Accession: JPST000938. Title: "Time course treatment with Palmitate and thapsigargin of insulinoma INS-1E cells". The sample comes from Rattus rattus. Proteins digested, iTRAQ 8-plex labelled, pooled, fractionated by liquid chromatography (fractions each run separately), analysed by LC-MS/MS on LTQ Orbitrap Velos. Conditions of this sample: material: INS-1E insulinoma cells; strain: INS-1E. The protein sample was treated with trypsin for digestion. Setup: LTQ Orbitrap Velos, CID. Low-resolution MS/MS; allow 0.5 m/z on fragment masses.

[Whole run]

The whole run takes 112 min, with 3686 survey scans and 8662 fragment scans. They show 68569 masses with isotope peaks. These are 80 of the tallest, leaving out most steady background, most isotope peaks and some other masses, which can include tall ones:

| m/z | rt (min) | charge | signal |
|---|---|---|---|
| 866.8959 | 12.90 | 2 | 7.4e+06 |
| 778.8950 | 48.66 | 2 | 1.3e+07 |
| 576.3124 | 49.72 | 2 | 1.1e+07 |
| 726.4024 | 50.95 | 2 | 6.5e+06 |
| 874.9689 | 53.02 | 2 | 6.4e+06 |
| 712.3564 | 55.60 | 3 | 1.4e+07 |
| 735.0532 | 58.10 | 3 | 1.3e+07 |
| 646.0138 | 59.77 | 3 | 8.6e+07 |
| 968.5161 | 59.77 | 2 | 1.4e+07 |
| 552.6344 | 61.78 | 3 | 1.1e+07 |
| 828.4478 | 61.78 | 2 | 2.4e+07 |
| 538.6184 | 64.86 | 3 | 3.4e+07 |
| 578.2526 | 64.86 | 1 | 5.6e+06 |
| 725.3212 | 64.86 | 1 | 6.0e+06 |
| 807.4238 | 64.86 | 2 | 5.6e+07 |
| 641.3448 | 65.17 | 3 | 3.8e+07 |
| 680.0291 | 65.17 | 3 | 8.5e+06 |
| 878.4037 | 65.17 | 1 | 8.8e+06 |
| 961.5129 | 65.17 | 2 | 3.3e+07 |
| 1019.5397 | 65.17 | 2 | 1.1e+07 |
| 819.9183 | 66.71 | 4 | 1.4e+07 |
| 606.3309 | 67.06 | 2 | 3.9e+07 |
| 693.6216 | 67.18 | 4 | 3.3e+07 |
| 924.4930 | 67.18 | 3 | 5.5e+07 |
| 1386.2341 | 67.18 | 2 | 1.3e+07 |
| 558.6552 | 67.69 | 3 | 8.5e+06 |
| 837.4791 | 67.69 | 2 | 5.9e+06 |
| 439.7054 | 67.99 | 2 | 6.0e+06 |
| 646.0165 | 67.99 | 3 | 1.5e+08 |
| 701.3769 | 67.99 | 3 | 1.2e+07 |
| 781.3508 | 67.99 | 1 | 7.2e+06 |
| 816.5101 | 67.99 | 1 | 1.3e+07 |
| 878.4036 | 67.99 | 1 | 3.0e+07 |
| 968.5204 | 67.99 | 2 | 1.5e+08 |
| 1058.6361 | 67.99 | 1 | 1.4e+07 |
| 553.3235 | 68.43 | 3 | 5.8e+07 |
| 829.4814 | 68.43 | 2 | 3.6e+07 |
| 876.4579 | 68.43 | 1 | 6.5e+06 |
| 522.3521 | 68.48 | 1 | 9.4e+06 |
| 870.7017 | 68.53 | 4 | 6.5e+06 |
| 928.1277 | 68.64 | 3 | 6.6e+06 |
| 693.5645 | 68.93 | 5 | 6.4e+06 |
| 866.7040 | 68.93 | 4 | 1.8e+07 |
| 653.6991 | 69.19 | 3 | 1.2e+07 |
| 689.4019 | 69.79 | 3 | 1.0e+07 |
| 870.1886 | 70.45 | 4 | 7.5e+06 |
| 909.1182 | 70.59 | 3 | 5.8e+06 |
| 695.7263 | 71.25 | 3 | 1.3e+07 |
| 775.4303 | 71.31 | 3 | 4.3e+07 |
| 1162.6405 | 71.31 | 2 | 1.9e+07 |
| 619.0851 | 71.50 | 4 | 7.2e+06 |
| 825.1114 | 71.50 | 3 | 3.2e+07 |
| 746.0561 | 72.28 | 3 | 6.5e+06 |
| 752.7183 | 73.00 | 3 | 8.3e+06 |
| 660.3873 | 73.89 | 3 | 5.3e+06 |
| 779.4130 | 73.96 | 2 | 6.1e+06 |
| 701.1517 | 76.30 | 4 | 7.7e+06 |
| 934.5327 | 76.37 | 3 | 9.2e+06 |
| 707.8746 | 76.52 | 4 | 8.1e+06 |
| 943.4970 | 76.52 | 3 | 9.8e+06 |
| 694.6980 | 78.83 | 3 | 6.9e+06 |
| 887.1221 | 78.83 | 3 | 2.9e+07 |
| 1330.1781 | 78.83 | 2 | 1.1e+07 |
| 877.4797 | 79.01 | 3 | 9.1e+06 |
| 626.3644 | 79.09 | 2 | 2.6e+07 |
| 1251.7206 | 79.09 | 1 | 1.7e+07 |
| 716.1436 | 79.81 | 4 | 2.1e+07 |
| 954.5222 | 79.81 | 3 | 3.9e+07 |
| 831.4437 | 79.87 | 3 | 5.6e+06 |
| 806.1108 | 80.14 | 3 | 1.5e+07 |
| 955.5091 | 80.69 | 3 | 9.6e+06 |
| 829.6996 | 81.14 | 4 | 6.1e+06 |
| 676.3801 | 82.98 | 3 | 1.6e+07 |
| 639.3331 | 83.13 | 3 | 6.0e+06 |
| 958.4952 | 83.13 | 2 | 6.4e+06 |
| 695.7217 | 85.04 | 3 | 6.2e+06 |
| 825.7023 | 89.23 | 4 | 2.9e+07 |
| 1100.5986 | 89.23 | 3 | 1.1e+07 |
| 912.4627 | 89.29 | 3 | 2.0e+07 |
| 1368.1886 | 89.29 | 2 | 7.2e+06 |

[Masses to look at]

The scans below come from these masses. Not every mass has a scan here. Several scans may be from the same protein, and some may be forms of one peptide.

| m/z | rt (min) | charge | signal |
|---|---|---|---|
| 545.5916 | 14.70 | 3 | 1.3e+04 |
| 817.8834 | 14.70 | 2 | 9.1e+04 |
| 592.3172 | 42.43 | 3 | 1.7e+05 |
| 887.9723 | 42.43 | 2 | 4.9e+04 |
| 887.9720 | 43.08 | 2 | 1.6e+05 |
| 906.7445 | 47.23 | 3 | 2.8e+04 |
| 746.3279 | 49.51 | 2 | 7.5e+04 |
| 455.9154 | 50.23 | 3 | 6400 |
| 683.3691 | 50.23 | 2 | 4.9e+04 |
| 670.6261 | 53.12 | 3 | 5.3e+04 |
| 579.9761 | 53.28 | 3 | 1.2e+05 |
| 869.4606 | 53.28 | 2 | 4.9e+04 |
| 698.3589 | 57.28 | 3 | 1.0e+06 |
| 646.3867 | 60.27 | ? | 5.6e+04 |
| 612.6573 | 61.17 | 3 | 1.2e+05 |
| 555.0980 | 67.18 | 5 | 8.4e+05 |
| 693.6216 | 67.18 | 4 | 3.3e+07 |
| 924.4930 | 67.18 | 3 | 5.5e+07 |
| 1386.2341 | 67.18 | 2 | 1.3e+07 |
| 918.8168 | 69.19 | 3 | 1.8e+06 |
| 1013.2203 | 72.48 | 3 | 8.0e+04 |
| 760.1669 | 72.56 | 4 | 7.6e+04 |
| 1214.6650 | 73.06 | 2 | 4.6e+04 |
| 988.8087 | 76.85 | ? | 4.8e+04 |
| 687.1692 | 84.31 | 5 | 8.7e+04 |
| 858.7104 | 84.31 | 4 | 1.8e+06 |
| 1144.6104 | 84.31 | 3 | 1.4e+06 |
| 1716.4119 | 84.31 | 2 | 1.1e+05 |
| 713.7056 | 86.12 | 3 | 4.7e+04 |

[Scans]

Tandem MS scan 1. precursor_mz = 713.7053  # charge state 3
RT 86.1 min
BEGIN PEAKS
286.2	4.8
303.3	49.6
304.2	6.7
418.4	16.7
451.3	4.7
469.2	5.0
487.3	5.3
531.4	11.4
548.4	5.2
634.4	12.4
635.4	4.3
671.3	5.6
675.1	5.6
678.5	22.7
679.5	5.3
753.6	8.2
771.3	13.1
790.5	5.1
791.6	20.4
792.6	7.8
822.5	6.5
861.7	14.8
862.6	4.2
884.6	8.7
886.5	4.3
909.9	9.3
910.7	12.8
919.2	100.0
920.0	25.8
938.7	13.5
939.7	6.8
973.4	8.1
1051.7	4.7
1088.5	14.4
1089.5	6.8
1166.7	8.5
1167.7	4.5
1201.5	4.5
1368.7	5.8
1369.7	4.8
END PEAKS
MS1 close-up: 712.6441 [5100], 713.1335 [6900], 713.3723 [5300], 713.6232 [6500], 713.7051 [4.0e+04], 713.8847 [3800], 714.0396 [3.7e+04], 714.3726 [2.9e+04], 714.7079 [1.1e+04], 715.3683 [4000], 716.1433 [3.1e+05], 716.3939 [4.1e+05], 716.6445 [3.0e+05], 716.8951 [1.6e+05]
Peak labels:
* 286.2 = y2-NH3
* 303.3 = y2
* 418.4 = b1
* 487.3 = y8++
* 531.4 = b2
* 634.4 = y5
* 635.4 = y5 13C
* 675.1 = y11++
* 678.5 = b3
* 679.5 = b3 13C
* 753.6 = b10++
* 771.3 = y6
* 791.6 = b4
* 792.6 = b4 13C
* 861.7 = b12++ or y14++
* 886.5 = y7
* 909.9 = b13-H2O++
* 910.7 = a5 or b13-NH3++
* 919.2 = b13++
* 938.7 = b5
* 939.7 = b5 13C
* 973.4 = y8
* 1051.7 = b6
* 1088.5 = y9
* 1089.5 = y9 13C
* 1166.7 = b7
* 1167.7 = b7 13C
* 1201.5 = y10
* 1368.7 = b9
* 1369.7 = b9 13C
Top candidate: [+304.2054]-ILFIFIDSDHTDN[+0.9840]QR
Confidence in the match: 0.99

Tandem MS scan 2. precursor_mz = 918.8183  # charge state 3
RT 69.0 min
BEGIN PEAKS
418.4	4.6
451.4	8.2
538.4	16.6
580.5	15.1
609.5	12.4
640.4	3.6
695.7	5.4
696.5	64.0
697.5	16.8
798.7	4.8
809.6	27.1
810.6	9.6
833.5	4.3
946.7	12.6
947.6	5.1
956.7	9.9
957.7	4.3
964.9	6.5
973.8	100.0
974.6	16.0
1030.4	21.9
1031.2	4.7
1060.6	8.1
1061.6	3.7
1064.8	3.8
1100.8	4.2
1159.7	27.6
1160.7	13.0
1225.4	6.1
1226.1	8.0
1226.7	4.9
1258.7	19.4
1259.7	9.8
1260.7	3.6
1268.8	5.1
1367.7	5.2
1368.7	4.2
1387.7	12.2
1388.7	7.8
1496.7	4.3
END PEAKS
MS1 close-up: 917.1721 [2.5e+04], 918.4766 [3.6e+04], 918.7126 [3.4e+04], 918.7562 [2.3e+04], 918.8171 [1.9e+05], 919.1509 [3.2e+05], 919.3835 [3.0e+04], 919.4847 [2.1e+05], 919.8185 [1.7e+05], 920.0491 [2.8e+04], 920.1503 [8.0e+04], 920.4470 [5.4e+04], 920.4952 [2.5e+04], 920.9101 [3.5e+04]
Peak labels:
* 418.4 = b1
* 451.4 = y1
* 538.4 = y2
* 580.5 = b8++
* 609.5 = y3
* 696.5 = y4
* 697.5 = y4 13C
* 798.7 = y12++
* 809.6 = y5
* 810.6 = y5 13C
* 833.5 = b5
* 946.7 = b6
* 947.6 = b6 13C
* 956.7 = y6
* 957.7 = y6 13C
* 973.8 = b15++
* 1030.4 = b16++
* 1060.6 = b7
* 1061.6 = b7 13C
* 1064.8 = b17-H2O++
* 1159.7 = b8
* 1160.7 = b8 13C
* 1258.7 = b9
* 1259.7 = b9 13C
* 1367.7 = y10
* 1368.7 = y10 13C
* 1387.7 = b10
* 1388.7 = b10 13C
* 1496.7 = y11
Top candidate: [+304.2054]-LGEDNINVVEGN[-17.0265]EQFISASK[+304.2054]
Confidence in the match: 0.65

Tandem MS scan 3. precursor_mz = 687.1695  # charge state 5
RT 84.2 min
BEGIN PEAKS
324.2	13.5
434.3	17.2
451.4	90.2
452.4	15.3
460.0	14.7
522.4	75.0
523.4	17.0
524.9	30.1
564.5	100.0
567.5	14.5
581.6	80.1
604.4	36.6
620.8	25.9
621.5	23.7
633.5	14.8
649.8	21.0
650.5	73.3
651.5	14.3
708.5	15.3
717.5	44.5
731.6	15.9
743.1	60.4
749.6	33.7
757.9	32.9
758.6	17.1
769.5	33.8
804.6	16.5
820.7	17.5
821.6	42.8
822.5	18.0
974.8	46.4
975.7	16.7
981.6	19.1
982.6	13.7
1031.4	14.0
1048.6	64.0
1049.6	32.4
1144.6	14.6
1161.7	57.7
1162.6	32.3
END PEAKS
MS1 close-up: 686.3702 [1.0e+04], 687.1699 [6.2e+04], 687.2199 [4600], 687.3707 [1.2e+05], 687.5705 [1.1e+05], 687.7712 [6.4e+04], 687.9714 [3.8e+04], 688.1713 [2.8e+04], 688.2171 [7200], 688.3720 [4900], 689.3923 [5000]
Peak labels:
* 434.3 = b1
* 451.4 = y1
* 452.4 = y1 13C
* 522.4 = y2
* 523.4 = y2 13C
* 564.5 = y8++
* 604.4 = b3
* 633.5 = y3-NH3
* 650.5 = y3
* 651.5 = y3 13C
* 717.5 = b4
* 731.6 = y4-H2O
* 749.6 = y4
* 804.6 = b5
* 820.7 = y5
* 974.8 = y16++
* 981.6 = b15-H2O++
* 1031.4 = b16-H2O++
* 1048.6 = b7
* 1049.6 = b7 13C
* 1161.7 = b8
* 1162.6 = b8 13C
Top candidate: [+304.2054]-EGILSDEIYC[+57.0215]PPETAVLLGSYAVQAK[+304.2054]
Confidence in the match: 0.99

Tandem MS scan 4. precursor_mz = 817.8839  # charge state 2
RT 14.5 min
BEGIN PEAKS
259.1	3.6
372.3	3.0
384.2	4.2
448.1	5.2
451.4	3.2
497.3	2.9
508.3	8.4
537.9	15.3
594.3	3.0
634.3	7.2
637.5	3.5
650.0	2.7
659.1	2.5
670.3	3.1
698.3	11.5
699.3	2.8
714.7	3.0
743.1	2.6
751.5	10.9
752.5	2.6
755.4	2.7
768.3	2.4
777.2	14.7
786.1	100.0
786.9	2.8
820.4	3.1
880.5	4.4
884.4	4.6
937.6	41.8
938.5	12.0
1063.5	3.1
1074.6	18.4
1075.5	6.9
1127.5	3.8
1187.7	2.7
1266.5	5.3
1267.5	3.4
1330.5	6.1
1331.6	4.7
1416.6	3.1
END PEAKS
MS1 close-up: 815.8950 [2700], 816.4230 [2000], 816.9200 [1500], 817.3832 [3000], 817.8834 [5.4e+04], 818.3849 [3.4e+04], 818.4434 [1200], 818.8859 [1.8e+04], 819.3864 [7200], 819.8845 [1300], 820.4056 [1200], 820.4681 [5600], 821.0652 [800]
Peak labels:
* 448.1 = b3
* 451.4 = y1
* 508.3 = y2
* 537.9 = y7++
* 594.3 = y8++
* 637.5 = y3
* 650.0 = y9-H2O++
* 659.1 = y9++
* 670.3 = a5
* 698.3 = b5
* 699.3 = b5 13C
* 751.5 = y4
* 752.5 = y4 13C
* 755.4 = b6
* 880.5 = y5
* 884.4 = b7
* 937.6 = y6
* 938.5 = y6 13C
* 1074.6 = y7
* 1075.5 = y7 13C
* 1127.5 = b9
* 1187.7 = y8
Top candidate: [+42.0106]-M[+15.9949]EELHGENEGK[+304.2054]
Confidence in the match: 0.99

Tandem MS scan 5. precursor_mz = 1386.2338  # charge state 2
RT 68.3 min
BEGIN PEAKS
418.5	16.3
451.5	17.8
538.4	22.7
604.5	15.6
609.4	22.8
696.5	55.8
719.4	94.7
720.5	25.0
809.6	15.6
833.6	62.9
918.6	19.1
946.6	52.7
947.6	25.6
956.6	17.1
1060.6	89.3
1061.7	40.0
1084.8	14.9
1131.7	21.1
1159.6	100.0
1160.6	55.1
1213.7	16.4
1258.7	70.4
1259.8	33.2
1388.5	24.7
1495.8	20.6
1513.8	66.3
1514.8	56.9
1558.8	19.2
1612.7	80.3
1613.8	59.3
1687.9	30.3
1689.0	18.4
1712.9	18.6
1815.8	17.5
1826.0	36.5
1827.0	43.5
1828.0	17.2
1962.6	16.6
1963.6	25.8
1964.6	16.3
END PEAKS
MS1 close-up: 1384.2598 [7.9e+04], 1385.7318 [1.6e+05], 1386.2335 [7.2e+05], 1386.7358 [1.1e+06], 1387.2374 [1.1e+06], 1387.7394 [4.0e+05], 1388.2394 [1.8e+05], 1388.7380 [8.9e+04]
Peak labels:
* 418.5 = b1
* 451.5 = y1
* 538.4 = y2
* 604.5 = b3
* 609.4 = y3
* 696.5 = y4
* 719.4 = b4
* 720.5 = b4 13C
* 809.6 = y5
* 833.6 = b5
* 918.6 = a6
* 946.6 = b6
* 947.6 = b6 13C
* 956.6 = y6
* 1060.6 = b7
* 1061.7 = b7 13C
* 1084.8 = y7 or y17++
* 1131.7 = a8
* 1159.6 = b8
* 1160.6 = b8 13C
* 1213.7 = y8
* 1258.7 = b9
* 1259.8 = b9 13C
* 1495.8 = y11-H2O
* 1513.8 = y11
* 1514.8 = y11 13C
* 1558.8 = b12
* 1612.7 = y12
* 1613.8 = y12 13C
* 1687.9 = b13
* 1689.0 = b13 13C
* 1815.8 = b14
* 1826.0 = y14
* 1827.0 = y14 13C
Top candidate: [+304.2054]-LGEDNINVVEGNEQFISASK[+304.2054]
Confidence in the match: 0.99

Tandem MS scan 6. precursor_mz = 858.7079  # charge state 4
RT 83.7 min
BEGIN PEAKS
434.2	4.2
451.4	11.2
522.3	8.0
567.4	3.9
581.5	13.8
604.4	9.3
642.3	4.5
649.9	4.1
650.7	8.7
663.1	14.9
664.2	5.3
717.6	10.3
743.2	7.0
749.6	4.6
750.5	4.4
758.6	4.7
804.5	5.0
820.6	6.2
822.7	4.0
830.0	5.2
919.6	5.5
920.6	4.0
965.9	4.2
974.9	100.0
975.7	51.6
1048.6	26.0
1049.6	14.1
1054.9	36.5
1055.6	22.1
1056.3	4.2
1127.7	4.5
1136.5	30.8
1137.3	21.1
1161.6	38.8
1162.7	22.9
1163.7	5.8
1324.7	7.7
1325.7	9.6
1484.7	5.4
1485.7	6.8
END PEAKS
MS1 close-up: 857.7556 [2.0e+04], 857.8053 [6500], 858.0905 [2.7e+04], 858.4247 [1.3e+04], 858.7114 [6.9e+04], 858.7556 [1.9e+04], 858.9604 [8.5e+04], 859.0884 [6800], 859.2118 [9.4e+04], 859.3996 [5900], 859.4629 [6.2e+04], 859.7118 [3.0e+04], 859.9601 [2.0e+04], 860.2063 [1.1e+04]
The same neutral mass as scan 3, in a different charge state and at about the same time. The peaks in common include that scan's b5, b7, b8, y1, y2, y4, y5 and y16++.
Peak labels:
* 434.2 = b1
* 451.4 = y1
* 522.3 = y2
* 581.5 = b8++
* 604.4 = b3
* 663.1 = b9++
* 717.6 = b4
* 749.6 = y4
* 804.5 = b5
* 820.6 = y5
* 919.6 = b6
* 920.6 = b6 13C
* 974.9 = y16++
* 1048.6 = b7
* 1049.6 = b7 13C
* 1054.9 = y17++
* 1127.7 = y8
* 1136.5 = y18++
* 1161.6 = b8
* 1162.7 = b8 13C
* 1324.7 = b9
* 1484.7 = b10
Top candidate: [+304.2054]-EGILSDEIYC[+57.0215]PPETAVLLGSYAVQAK[+304.2054]
Confidence in the match: 0.99

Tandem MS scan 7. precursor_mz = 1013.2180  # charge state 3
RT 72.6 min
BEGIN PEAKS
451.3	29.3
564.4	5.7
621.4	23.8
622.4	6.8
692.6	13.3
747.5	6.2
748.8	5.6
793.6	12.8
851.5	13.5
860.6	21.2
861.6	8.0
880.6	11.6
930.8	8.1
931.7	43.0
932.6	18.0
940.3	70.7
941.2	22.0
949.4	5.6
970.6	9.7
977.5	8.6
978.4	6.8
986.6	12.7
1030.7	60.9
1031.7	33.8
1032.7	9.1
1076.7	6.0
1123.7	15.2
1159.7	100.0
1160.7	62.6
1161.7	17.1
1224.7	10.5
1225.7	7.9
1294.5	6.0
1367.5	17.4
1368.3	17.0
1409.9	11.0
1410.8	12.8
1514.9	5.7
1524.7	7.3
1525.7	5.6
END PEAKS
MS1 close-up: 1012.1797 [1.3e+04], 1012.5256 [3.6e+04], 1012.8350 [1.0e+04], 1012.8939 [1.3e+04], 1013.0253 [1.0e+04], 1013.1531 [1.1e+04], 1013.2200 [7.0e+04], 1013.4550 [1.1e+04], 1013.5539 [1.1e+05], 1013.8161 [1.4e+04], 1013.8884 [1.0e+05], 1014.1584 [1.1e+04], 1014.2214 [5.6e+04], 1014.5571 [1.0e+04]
Peak labels:
* 451.3 = y1
* 564.4 = y2
* 621.4 = y3
* 622.4 = y3 13C
* 692.6 = y4
* 747.5 = b4
* 793.6 = y5
* 860.6 = b5
* 861.6 = b5 13C
* 880.6 = y6
* 931.7 = b6
* 932.6 = b6 13C
* 940.3 = y16++
* 977.5 = y7-NH3
* 1030.7 = b7
* 1031.7 = b7 13C
* 1123.7 = y8
* 1159.7 = b8
* 1160.7 = b8 13C
* 1224.7 = y9
* 1225.7 = y9 13C
* 1294.5 = b23++
* 1410.8 = y11
* 1524.7 = y12
* 1525.7 = y12 13C
Top candidate: [+304.2054]-TLDLLAVEPGTVNGETENSTAGLK[+304.2054]
Confidence in the match: 0.99

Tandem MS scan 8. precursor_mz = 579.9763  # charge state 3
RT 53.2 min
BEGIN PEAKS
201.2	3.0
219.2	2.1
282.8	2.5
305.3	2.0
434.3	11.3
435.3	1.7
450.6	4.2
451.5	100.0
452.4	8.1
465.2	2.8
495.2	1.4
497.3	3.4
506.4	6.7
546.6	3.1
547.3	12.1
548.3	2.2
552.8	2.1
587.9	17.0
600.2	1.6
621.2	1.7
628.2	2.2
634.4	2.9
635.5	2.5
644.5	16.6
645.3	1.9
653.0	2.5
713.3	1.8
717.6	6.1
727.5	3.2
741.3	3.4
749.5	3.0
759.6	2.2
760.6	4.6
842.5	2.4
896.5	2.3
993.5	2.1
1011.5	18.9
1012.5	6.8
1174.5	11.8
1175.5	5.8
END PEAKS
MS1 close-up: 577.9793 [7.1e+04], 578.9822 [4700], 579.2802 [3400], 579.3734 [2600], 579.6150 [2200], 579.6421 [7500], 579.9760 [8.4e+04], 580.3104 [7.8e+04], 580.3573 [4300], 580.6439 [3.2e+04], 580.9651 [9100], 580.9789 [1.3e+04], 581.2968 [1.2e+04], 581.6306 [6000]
Peak labels:
* 282.8 = y2++
* 434.3 = b1
* 435.3 = b1 13C
* 451.5 = y1
* 452.4 = y1 13C
* 497.3 = b6-H2O++
* 506.4 = b6++
* 547.3 = b2
* 548.3 = b2 13C
* 552.8 = y6++
* 587.9 = b7++
* 634.4 = b3
* 644.5 = b8++
* 653.0 = y8++
* 727.5 = y3
* 749.5 = b4
* 842.5 = y4
* 896.5 = b5
* 993.5 = b6-H2O
* 1011.5 = b6
* 1012.5 = b6 13C
* 1174.5 = b7
* 1175.5 = b7 13C
Top candidate: [+304.2054]-ELSDM[+15.9949]DYLK[+304.2054]
Confidence in the match: 0.99

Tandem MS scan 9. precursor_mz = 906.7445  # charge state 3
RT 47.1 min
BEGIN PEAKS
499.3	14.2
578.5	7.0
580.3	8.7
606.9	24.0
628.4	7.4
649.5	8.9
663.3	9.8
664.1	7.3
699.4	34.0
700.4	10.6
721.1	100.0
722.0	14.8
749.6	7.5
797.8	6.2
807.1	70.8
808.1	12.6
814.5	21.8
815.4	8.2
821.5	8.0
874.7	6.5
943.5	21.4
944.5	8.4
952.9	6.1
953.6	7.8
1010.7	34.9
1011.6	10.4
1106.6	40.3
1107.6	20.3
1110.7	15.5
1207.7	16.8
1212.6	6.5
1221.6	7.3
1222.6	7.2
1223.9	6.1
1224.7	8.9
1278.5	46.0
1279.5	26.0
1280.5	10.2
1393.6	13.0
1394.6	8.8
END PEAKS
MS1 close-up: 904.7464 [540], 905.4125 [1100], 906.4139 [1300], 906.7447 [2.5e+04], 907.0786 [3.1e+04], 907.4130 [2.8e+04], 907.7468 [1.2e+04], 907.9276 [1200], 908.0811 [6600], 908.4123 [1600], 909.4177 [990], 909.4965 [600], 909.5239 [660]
Peak labels:
* 499.3 = y4
* 578.5 = b8++
* 606.9 = b9++
* 628.4 = y5
* 663.3 = b10++
* 699.4 = y6
* 700.4 = y6 13C
* 721.1 = b11++
* 749.6 = b12++
* 797.8 = b13-H2O++
* 807.1 = b13++
* 814.5 = y7
* 815.4 = y7 13C
* 821.5 = b5
* 943.5 = y8
* 944.5 = y8 13C
* 952.9 = b15++
* 1010.7 = b16++
* 1106.6 = y9
* 1107.6 = y9 13C
* 1110.7 = b18++
* 1212.6 = b9
* 1221.6 = y10
* 1278.5 = y11
* 1279.5 = y11 13C
* 1393.6 = y12
* 1394.6 = y12 13C
Top candidate: [+304.2054]-GRSSESSC[+57.0215]GLDGDYEDAELNPR
Confidence in the match: 0.99

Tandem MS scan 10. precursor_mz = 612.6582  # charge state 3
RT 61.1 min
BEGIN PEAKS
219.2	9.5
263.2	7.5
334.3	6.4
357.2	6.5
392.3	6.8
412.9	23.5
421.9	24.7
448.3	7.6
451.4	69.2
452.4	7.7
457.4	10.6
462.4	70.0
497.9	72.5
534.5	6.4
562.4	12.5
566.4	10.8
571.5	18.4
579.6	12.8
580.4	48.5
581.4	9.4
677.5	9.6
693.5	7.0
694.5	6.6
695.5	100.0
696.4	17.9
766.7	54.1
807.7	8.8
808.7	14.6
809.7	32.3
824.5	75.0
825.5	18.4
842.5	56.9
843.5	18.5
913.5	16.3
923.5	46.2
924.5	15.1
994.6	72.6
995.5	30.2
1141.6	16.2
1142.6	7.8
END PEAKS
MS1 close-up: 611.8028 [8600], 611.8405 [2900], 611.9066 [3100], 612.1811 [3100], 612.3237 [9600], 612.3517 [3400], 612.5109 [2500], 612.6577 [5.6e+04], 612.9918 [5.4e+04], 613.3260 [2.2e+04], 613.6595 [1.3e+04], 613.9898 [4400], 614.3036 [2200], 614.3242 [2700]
Peak labels:
* 412.9 = b4++ or y4-H2O++
* 421.9 = y4++
* 448.3 = y5-H2O++
* 451.4 = y1
* 452.4 = y1 13C
* 457.4 = y5++
* 462.4 = b5++
* 497.9 = b6++
* 566.4 = b2
* 571.5 = y7++ or b7++
* 580.4 = y2
* 581.4 = y2 13C
* 677.5 = b3-H2O or y3-H2O
* 693.5 = b9++
* 695.5 = y3 or b3
* 824.5 = b4
* 842.5 = y4
* 843.5 = y4 13C
* 913.5 = y5
* 923.5 = b5
* 924.5 = b5 13C
* 994.6 = b6
* 995.5 = b6 13C
* 1141.6 = b7 or y7
Top candidate: [+304.2054]-NFEEVAFDEK[+304.2054]
Confidence in the match: 0.99

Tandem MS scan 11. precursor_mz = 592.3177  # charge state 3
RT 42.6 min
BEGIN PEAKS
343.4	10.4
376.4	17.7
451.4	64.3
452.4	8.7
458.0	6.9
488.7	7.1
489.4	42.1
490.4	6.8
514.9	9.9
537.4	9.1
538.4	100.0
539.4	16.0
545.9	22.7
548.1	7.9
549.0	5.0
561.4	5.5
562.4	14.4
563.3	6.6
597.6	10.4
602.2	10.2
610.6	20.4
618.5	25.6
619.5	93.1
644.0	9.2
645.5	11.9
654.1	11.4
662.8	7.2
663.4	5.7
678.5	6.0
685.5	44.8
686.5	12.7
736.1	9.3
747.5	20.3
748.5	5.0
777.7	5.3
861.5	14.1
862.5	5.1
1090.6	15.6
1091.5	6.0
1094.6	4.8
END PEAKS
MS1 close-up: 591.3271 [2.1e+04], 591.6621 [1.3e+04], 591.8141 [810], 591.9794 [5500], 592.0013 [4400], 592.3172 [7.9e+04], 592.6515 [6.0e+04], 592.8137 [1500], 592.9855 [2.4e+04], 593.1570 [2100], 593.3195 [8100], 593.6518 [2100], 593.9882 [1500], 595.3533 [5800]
Peak labels:
* 343.4 = y3++
* 376.4 = b1
* 451.4 = y1
* 452.4 = y1 13C
* 458.0 = y5++
* 488.7 = b6++
* 489.4 = b2
* 490.4 = b2 13C
* 514.9 = y6++
* 538.4 = y2
* 539.4 = y2 13C
* 545.9 = b7++
* 610.6 = b8-H2O++
* 618.5 = b3
* 619.5 = b8++
* 644.0 = y8++
* 654.1 = b9-H2O++
* 662.8 = b9++
* 685.5 = y3
* 686.5 = y3 13C
* 747.5 = b4
* 748.5 = b4 13C
* 861.5 = b5
* 862.5 = b5 13C
* 1090.6 = b7
* 1091.5 = b7 13C
Top candidate: [+304.2054]-AIEENN[+0.9840]NFSK[+304.2054]
Confidence in the match: 0.30
Other contenders: [+304.2054]-ALEENN[+0.9840]NFSK[+304.2054] 0.30; [+304.2054]-AIEEN[+0.9840]NNFSK[+304.2054] 0.20; [+304.2054]-AIEENNN[+0.9840]FSK[+304.2054] 0.15

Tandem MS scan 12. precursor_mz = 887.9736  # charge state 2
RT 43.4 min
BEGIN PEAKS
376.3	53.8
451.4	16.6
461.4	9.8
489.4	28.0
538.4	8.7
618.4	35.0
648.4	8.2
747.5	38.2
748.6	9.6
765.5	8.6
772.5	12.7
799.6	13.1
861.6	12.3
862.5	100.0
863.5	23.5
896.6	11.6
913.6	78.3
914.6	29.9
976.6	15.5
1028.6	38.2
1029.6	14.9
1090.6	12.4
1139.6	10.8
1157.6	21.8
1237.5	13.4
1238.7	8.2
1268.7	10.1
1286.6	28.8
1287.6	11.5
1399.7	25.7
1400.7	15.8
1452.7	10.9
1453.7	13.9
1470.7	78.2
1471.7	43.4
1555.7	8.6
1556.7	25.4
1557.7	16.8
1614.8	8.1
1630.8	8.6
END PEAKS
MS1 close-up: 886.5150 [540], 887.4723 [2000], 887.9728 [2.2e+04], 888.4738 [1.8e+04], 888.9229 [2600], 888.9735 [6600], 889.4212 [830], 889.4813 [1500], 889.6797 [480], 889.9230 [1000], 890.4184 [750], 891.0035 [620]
Peak labels:
* 376.3 = b1
* 451.4 = y1
* 461.4 = a2
* 489.4 = b2
* 538.4 = y2
* 618.4 = b3
* 747.5 = b4
* 748.6 = b4 13C
* 799.6 = y4
* 862.5 = b5
* 863.5 = b5 13C
* 896.6 = y5-NH3
* 913.6 = y5
* 914.6 = y5 13C
* 976.6 = b6
* 1028.6 = y6
* 1029.6 = y6 13C
* 1090.6 = b7
* 1139.6 = y7-H2O
* 1157.6 = y7
* 1237.5 = b8
* 1238.7 = b8 13C
* 1268.7 = y8-H2O
* 1286.6 = y8
* 1287.6 = y8 13C
* 1399.7 = y9
* 1400.7 = y9 13C
Top candidate: [+304.2054]-AIEEN[+0.9840]NNFSK[+304.2054]
Confidence in the match: 0.45
Other contenders: [+304.2054]-ALEEN[+0.9840]NNFSK[+304.2054] 0.45; [+304.2054]-AIEENN[+0.9840]NFSK[+304.2054] 0.10

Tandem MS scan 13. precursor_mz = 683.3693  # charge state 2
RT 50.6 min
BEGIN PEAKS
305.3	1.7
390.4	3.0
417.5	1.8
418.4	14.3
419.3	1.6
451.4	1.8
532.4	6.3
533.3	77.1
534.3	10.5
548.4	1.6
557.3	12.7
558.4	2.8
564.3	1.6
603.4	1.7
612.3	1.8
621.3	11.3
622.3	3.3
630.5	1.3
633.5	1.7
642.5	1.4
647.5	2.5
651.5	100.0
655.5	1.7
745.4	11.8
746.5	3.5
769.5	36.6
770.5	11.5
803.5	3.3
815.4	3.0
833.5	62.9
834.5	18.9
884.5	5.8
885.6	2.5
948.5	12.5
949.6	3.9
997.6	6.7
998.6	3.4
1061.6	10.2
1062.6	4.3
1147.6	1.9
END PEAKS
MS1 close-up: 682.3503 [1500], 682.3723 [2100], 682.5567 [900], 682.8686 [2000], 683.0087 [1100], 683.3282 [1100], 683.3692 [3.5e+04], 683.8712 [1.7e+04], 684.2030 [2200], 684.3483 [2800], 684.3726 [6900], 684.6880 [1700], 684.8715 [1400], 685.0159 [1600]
Peak labels:
* 390.4 = a1
* 418.4 = b1
* 419.3 = b1 13C
* 533.3 = b2
* 534.3 = b2 13C
* 621.3 = y5
* 622.3 = y5 13C
* 630.5 = b3
* 745.4 = b4
* 746.5 = b4 13C
* 815.4 = y7-H2O
* 833.5 = y7
* 834.5 = y7 13C
* 948.5 = y8
* 949.6 = y8 13C
* 1061.6 = b7-NH3
* 1062.6 = b7-NH3 13C
Top candidate: [+304.2054]-IDPDM[+15.9949]SVLR
Confidence in the match: 0.99

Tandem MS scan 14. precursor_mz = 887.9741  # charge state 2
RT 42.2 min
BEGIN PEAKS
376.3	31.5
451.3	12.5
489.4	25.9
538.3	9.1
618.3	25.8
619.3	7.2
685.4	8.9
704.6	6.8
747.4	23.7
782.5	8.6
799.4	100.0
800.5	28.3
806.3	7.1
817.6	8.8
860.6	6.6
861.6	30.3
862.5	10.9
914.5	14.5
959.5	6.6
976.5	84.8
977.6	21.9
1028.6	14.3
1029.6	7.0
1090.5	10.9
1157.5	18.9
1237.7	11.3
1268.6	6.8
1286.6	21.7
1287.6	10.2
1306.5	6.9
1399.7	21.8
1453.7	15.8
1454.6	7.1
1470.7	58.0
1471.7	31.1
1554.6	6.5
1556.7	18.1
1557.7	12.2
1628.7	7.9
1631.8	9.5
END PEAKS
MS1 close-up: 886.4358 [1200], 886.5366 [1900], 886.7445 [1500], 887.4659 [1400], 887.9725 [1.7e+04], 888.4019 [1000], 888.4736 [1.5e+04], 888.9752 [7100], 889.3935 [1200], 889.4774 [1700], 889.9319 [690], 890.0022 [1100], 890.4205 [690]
Peak labels:
* 376.3 = b1
* 451.3 = y1
* 489.4 = b2
* 538.3 = y2
* 618.3 = b3
* 619.3 = b3 13C
* 685.4 = y3
* 747.4 = b4
* 782.5 = y4-NH3
* 799.4 = y4
* 800.5 = y4 13C
* 861.6 = b5
* 862.5 = b5 13C
* 914.5 = y5
* 959.5 = b6-NH3
* 976.5 = b6
* 977.6 = b6 13C
* 1028.6 = y6
* 1029.6 = y6 13C
* 1090.5 = b7
* 1157.5 = y7
* 1237.7 = b8
* 1268.6 = y8-H2O
* 1286.6 = y8
* 1287.6 = y8 13C
* 1306.5 = b9-H2O
* 1399.7 = y9
Top candidate: [+304.2054]-AIEENN[+0.9840]NFSK[+304.2054]
Confidence in the match: 0.50
Other contenders: [+304.2054]-ALEENN[+0.9840]NFSK[+304.2054] 0.50
These differ only by I and L, which have the same mass.

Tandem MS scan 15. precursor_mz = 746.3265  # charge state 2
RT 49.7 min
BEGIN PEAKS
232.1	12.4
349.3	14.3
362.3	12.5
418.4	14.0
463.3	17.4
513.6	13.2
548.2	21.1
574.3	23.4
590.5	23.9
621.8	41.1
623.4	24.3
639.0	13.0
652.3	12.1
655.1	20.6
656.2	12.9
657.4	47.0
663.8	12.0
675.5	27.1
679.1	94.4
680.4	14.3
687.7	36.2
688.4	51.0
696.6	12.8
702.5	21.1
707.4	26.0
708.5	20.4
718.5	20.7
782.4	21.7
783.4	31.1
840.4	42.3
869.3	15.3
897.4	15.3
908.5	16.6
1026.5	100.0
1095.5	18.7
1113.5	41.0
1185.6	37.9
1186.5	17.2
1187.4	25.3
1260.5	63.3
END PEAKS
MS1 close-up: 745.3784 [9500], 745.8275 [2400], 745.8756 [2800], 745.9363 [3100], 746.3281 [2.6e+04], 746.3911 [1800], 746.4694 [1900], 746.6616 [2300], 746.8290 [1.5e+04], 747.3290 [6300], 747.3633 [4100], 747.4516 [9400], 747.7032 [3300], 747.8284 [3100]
Peak labels:
* 232.1 = y2
* 362.3 = b1
* 463.3 = b2
* 623.4 = b3
* 652.3 = y6
* 680.4 = b4
* 840.4 = b5
* 869.3 = y8
* 897.4 = b6
* 1026.5 = b7
* 1095.5 = b8-H2O
* 1113.5 = b8
* 1260.5 = b9
Top candidate: [+304.2054]-GTC[+57.0215]GC[+57.0215]GESFNV
Confidence in the match: 0.99

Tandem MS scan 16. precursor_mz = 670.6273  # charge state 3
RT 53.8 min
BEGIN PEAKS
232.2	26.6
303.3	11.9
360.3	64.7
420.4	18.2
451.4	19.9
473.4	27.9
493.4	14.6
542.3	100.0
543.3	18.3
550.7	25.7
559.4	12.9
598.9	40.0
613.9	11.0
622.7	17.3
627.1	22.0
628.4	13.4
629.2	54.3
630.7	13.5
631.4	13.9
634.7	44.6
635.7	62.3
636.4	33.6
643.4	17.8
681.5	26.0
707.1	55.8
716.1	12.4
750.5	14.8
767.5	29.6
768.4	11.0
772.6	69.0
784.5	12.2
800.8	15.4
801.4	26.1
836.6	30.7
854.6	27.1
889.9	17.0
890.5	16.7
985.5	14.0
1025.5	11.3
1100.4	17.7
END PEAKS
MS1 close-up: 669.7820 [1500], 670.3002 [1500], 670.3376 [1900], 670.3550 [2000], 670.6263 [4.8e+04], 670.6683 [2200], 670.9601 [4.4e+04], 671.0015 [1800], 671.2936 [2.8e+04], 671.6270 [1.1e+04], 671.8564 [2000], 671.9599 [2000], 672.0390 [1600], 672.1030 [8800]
Peak labels: none
Top candidate: unknown

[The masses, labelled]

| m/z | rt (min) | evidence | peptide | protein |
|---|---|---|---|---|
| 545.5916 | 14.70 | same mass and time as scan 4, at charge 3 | [+42.0106]-M[+15.9949]EELHGENEGK[+304.2054] | Tceal6 |
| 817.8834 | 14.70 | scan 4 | [+42.0106]-M[+15.9949]EELHGENEGK[+304.2054] | Tceal6 |
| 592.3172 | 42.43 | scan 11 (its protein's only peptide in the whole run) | [+304.2054]-AIEENN[+0.9840]NFSK[+304.2054] (site uncertain) | Stmn1 (or a close relative) (rests on one peptide) |
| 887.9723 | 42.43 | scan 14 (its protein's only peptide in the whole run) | [+304.2054]-AIEENN[+0.9840]NFSK[+304.2054] (I or L uncertain) | Stmn1 (or a close relative) (rests on one peptide) |
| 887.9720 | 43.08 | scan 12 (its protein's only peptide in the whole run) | [+304.2054]-AIEEN[+0.9840]NNFSK[+304.2054] (site uncertain) | Stmn1 (or a close relative) (rests on one peptide) |
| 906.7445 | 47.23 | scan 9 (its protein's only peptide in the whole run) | [+304.2054]-GRSSESSC[+57.0215]GLDGDYEDAELNPR | Bcr (rests on one peptide) |
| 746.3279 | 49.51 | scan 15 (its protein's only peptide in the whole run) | [+304.2054]-GTC[+57.0215]GC[+57.0215]GESFNV | Isca1 (rests on one peptide) |
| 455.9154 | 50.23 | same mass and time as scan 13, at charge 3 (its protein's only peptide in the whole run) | [+304.2054]-IDPDM[+15.9949]SVLR | Taf2 (rests on one peptide) |
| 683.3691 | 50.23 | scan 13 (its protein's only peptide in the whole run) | [+304.2054]-IDPDM[+15.9949]SVLR | Taf2 (rests on one peptide) |
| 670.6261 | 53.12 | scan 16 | not assigned | - |
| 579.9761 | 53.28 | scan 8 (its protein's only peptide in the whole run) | [+304.2054]-ELSDM[+15.9949]DYLK[+304.2054] | Rbm19 (rests on one peptide) |
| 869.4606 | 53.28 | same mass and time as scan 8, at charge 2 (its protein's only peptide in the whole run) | [+304.2054]-ELSDM[+15.9949]DYLK[+304.2054] | Rbm19 (rests on one peptide) |
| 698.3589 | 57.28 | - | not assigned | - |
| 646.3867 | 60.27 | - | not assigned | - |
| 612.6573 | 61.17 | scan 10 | [+304.2054]-NFEEVAFDEK[+304.2054] | P4hb |
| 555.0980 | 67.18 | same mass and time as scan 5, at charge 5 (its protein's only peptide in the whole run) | [+304.2054]-LGEDNINVVEGNEQFISASK[+304.2054] | PRSS1 of Bos taurus, a contaminant (rests on one peptide) |
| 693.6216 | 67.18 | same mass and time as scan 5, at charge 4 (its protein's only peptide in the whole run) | [+304.2054]-LGEDNINVVEGNEQFISASK[+304.2054] | PRSS1 of Bos taurus, a contaminant (rests on one peptide) |
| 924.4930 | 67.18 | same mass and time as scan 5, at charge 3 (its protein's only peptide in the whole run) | [+304.2054]-LGEDNINVVEGNEQFISASK[+304.2054] | PRSS1 of Bos taurus, a contaminant (rests on one peptide) |
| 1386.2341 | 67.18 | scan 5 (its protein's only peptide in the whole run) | [+304.2054]-LGEDNINVVEGNEQFISASK[+304.2054] | PRSS1 of Bos taurus, a contaminant (rests on one peptide) |
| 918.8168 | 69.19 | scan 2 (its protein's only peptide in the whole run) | [+304.2054]-LGEDNINVVEGN[-17.0265]EQFISASK[+304.2054] (uncertain) | PRSS1 of Bos taurus, a contaminant, if the peptide is right (rests on one peptide) |
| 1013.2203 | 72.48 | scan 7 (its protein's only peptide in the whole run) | [+304.2054]-TLDLLAVEPGTVNGETENSTAGLK[+304.2054] | Ints8 (rests on one peptide) |
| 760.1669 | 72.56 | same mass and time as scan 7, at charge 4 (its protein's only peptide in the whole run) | [+304.2054]-TLDLLAVEPGTVNGETENSTAGLK[+304.2054] | Ints8 (rests on one peptide) |
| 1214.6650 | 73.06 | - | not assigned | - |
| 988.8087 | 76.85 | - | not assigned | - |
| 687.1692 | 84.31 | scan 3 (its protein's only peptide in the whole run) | [+304.2054]-EGILSDEIYC[+57.0215]PPETAVLLGSYAVQAK[+304.2054] | Ezr (rests on one peptide) |
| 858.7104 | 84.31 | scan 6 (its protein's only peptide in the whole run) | [+304.2054]-EGILSDEIYC[+57.0215]PPETAVLLGSYAVQAK[+304.2054] | Ezr (rests on one peptide) |
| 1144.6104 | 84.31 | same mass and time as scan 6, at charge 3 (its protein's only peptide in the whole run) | [+304.2054]-EGILSDEIYC[+57.0215]PPETAVLLGSYAVQAK[+304.2054] | Ezr (rests on one peptide) |
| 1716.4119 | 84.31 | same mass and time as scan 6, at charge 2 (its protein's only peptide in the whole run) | [+304.2054]-EGILSDEIYC[+57.0215]PPETAVLLGSYAVQAK[+304.2054] | Ezr (rests on one peptide) |
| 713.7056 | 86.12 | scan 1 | [+304.2054]-ILFIFIDSDHTDN[+0.9840]QR | P4hb |

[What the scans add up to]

- Scans 1 and 10: 2 peptides of Protein disulfide-isomerase (P4hb, P04785, Rattus norvegicus). These scans cover residues 288-302 and 378-387 of its 509 residues.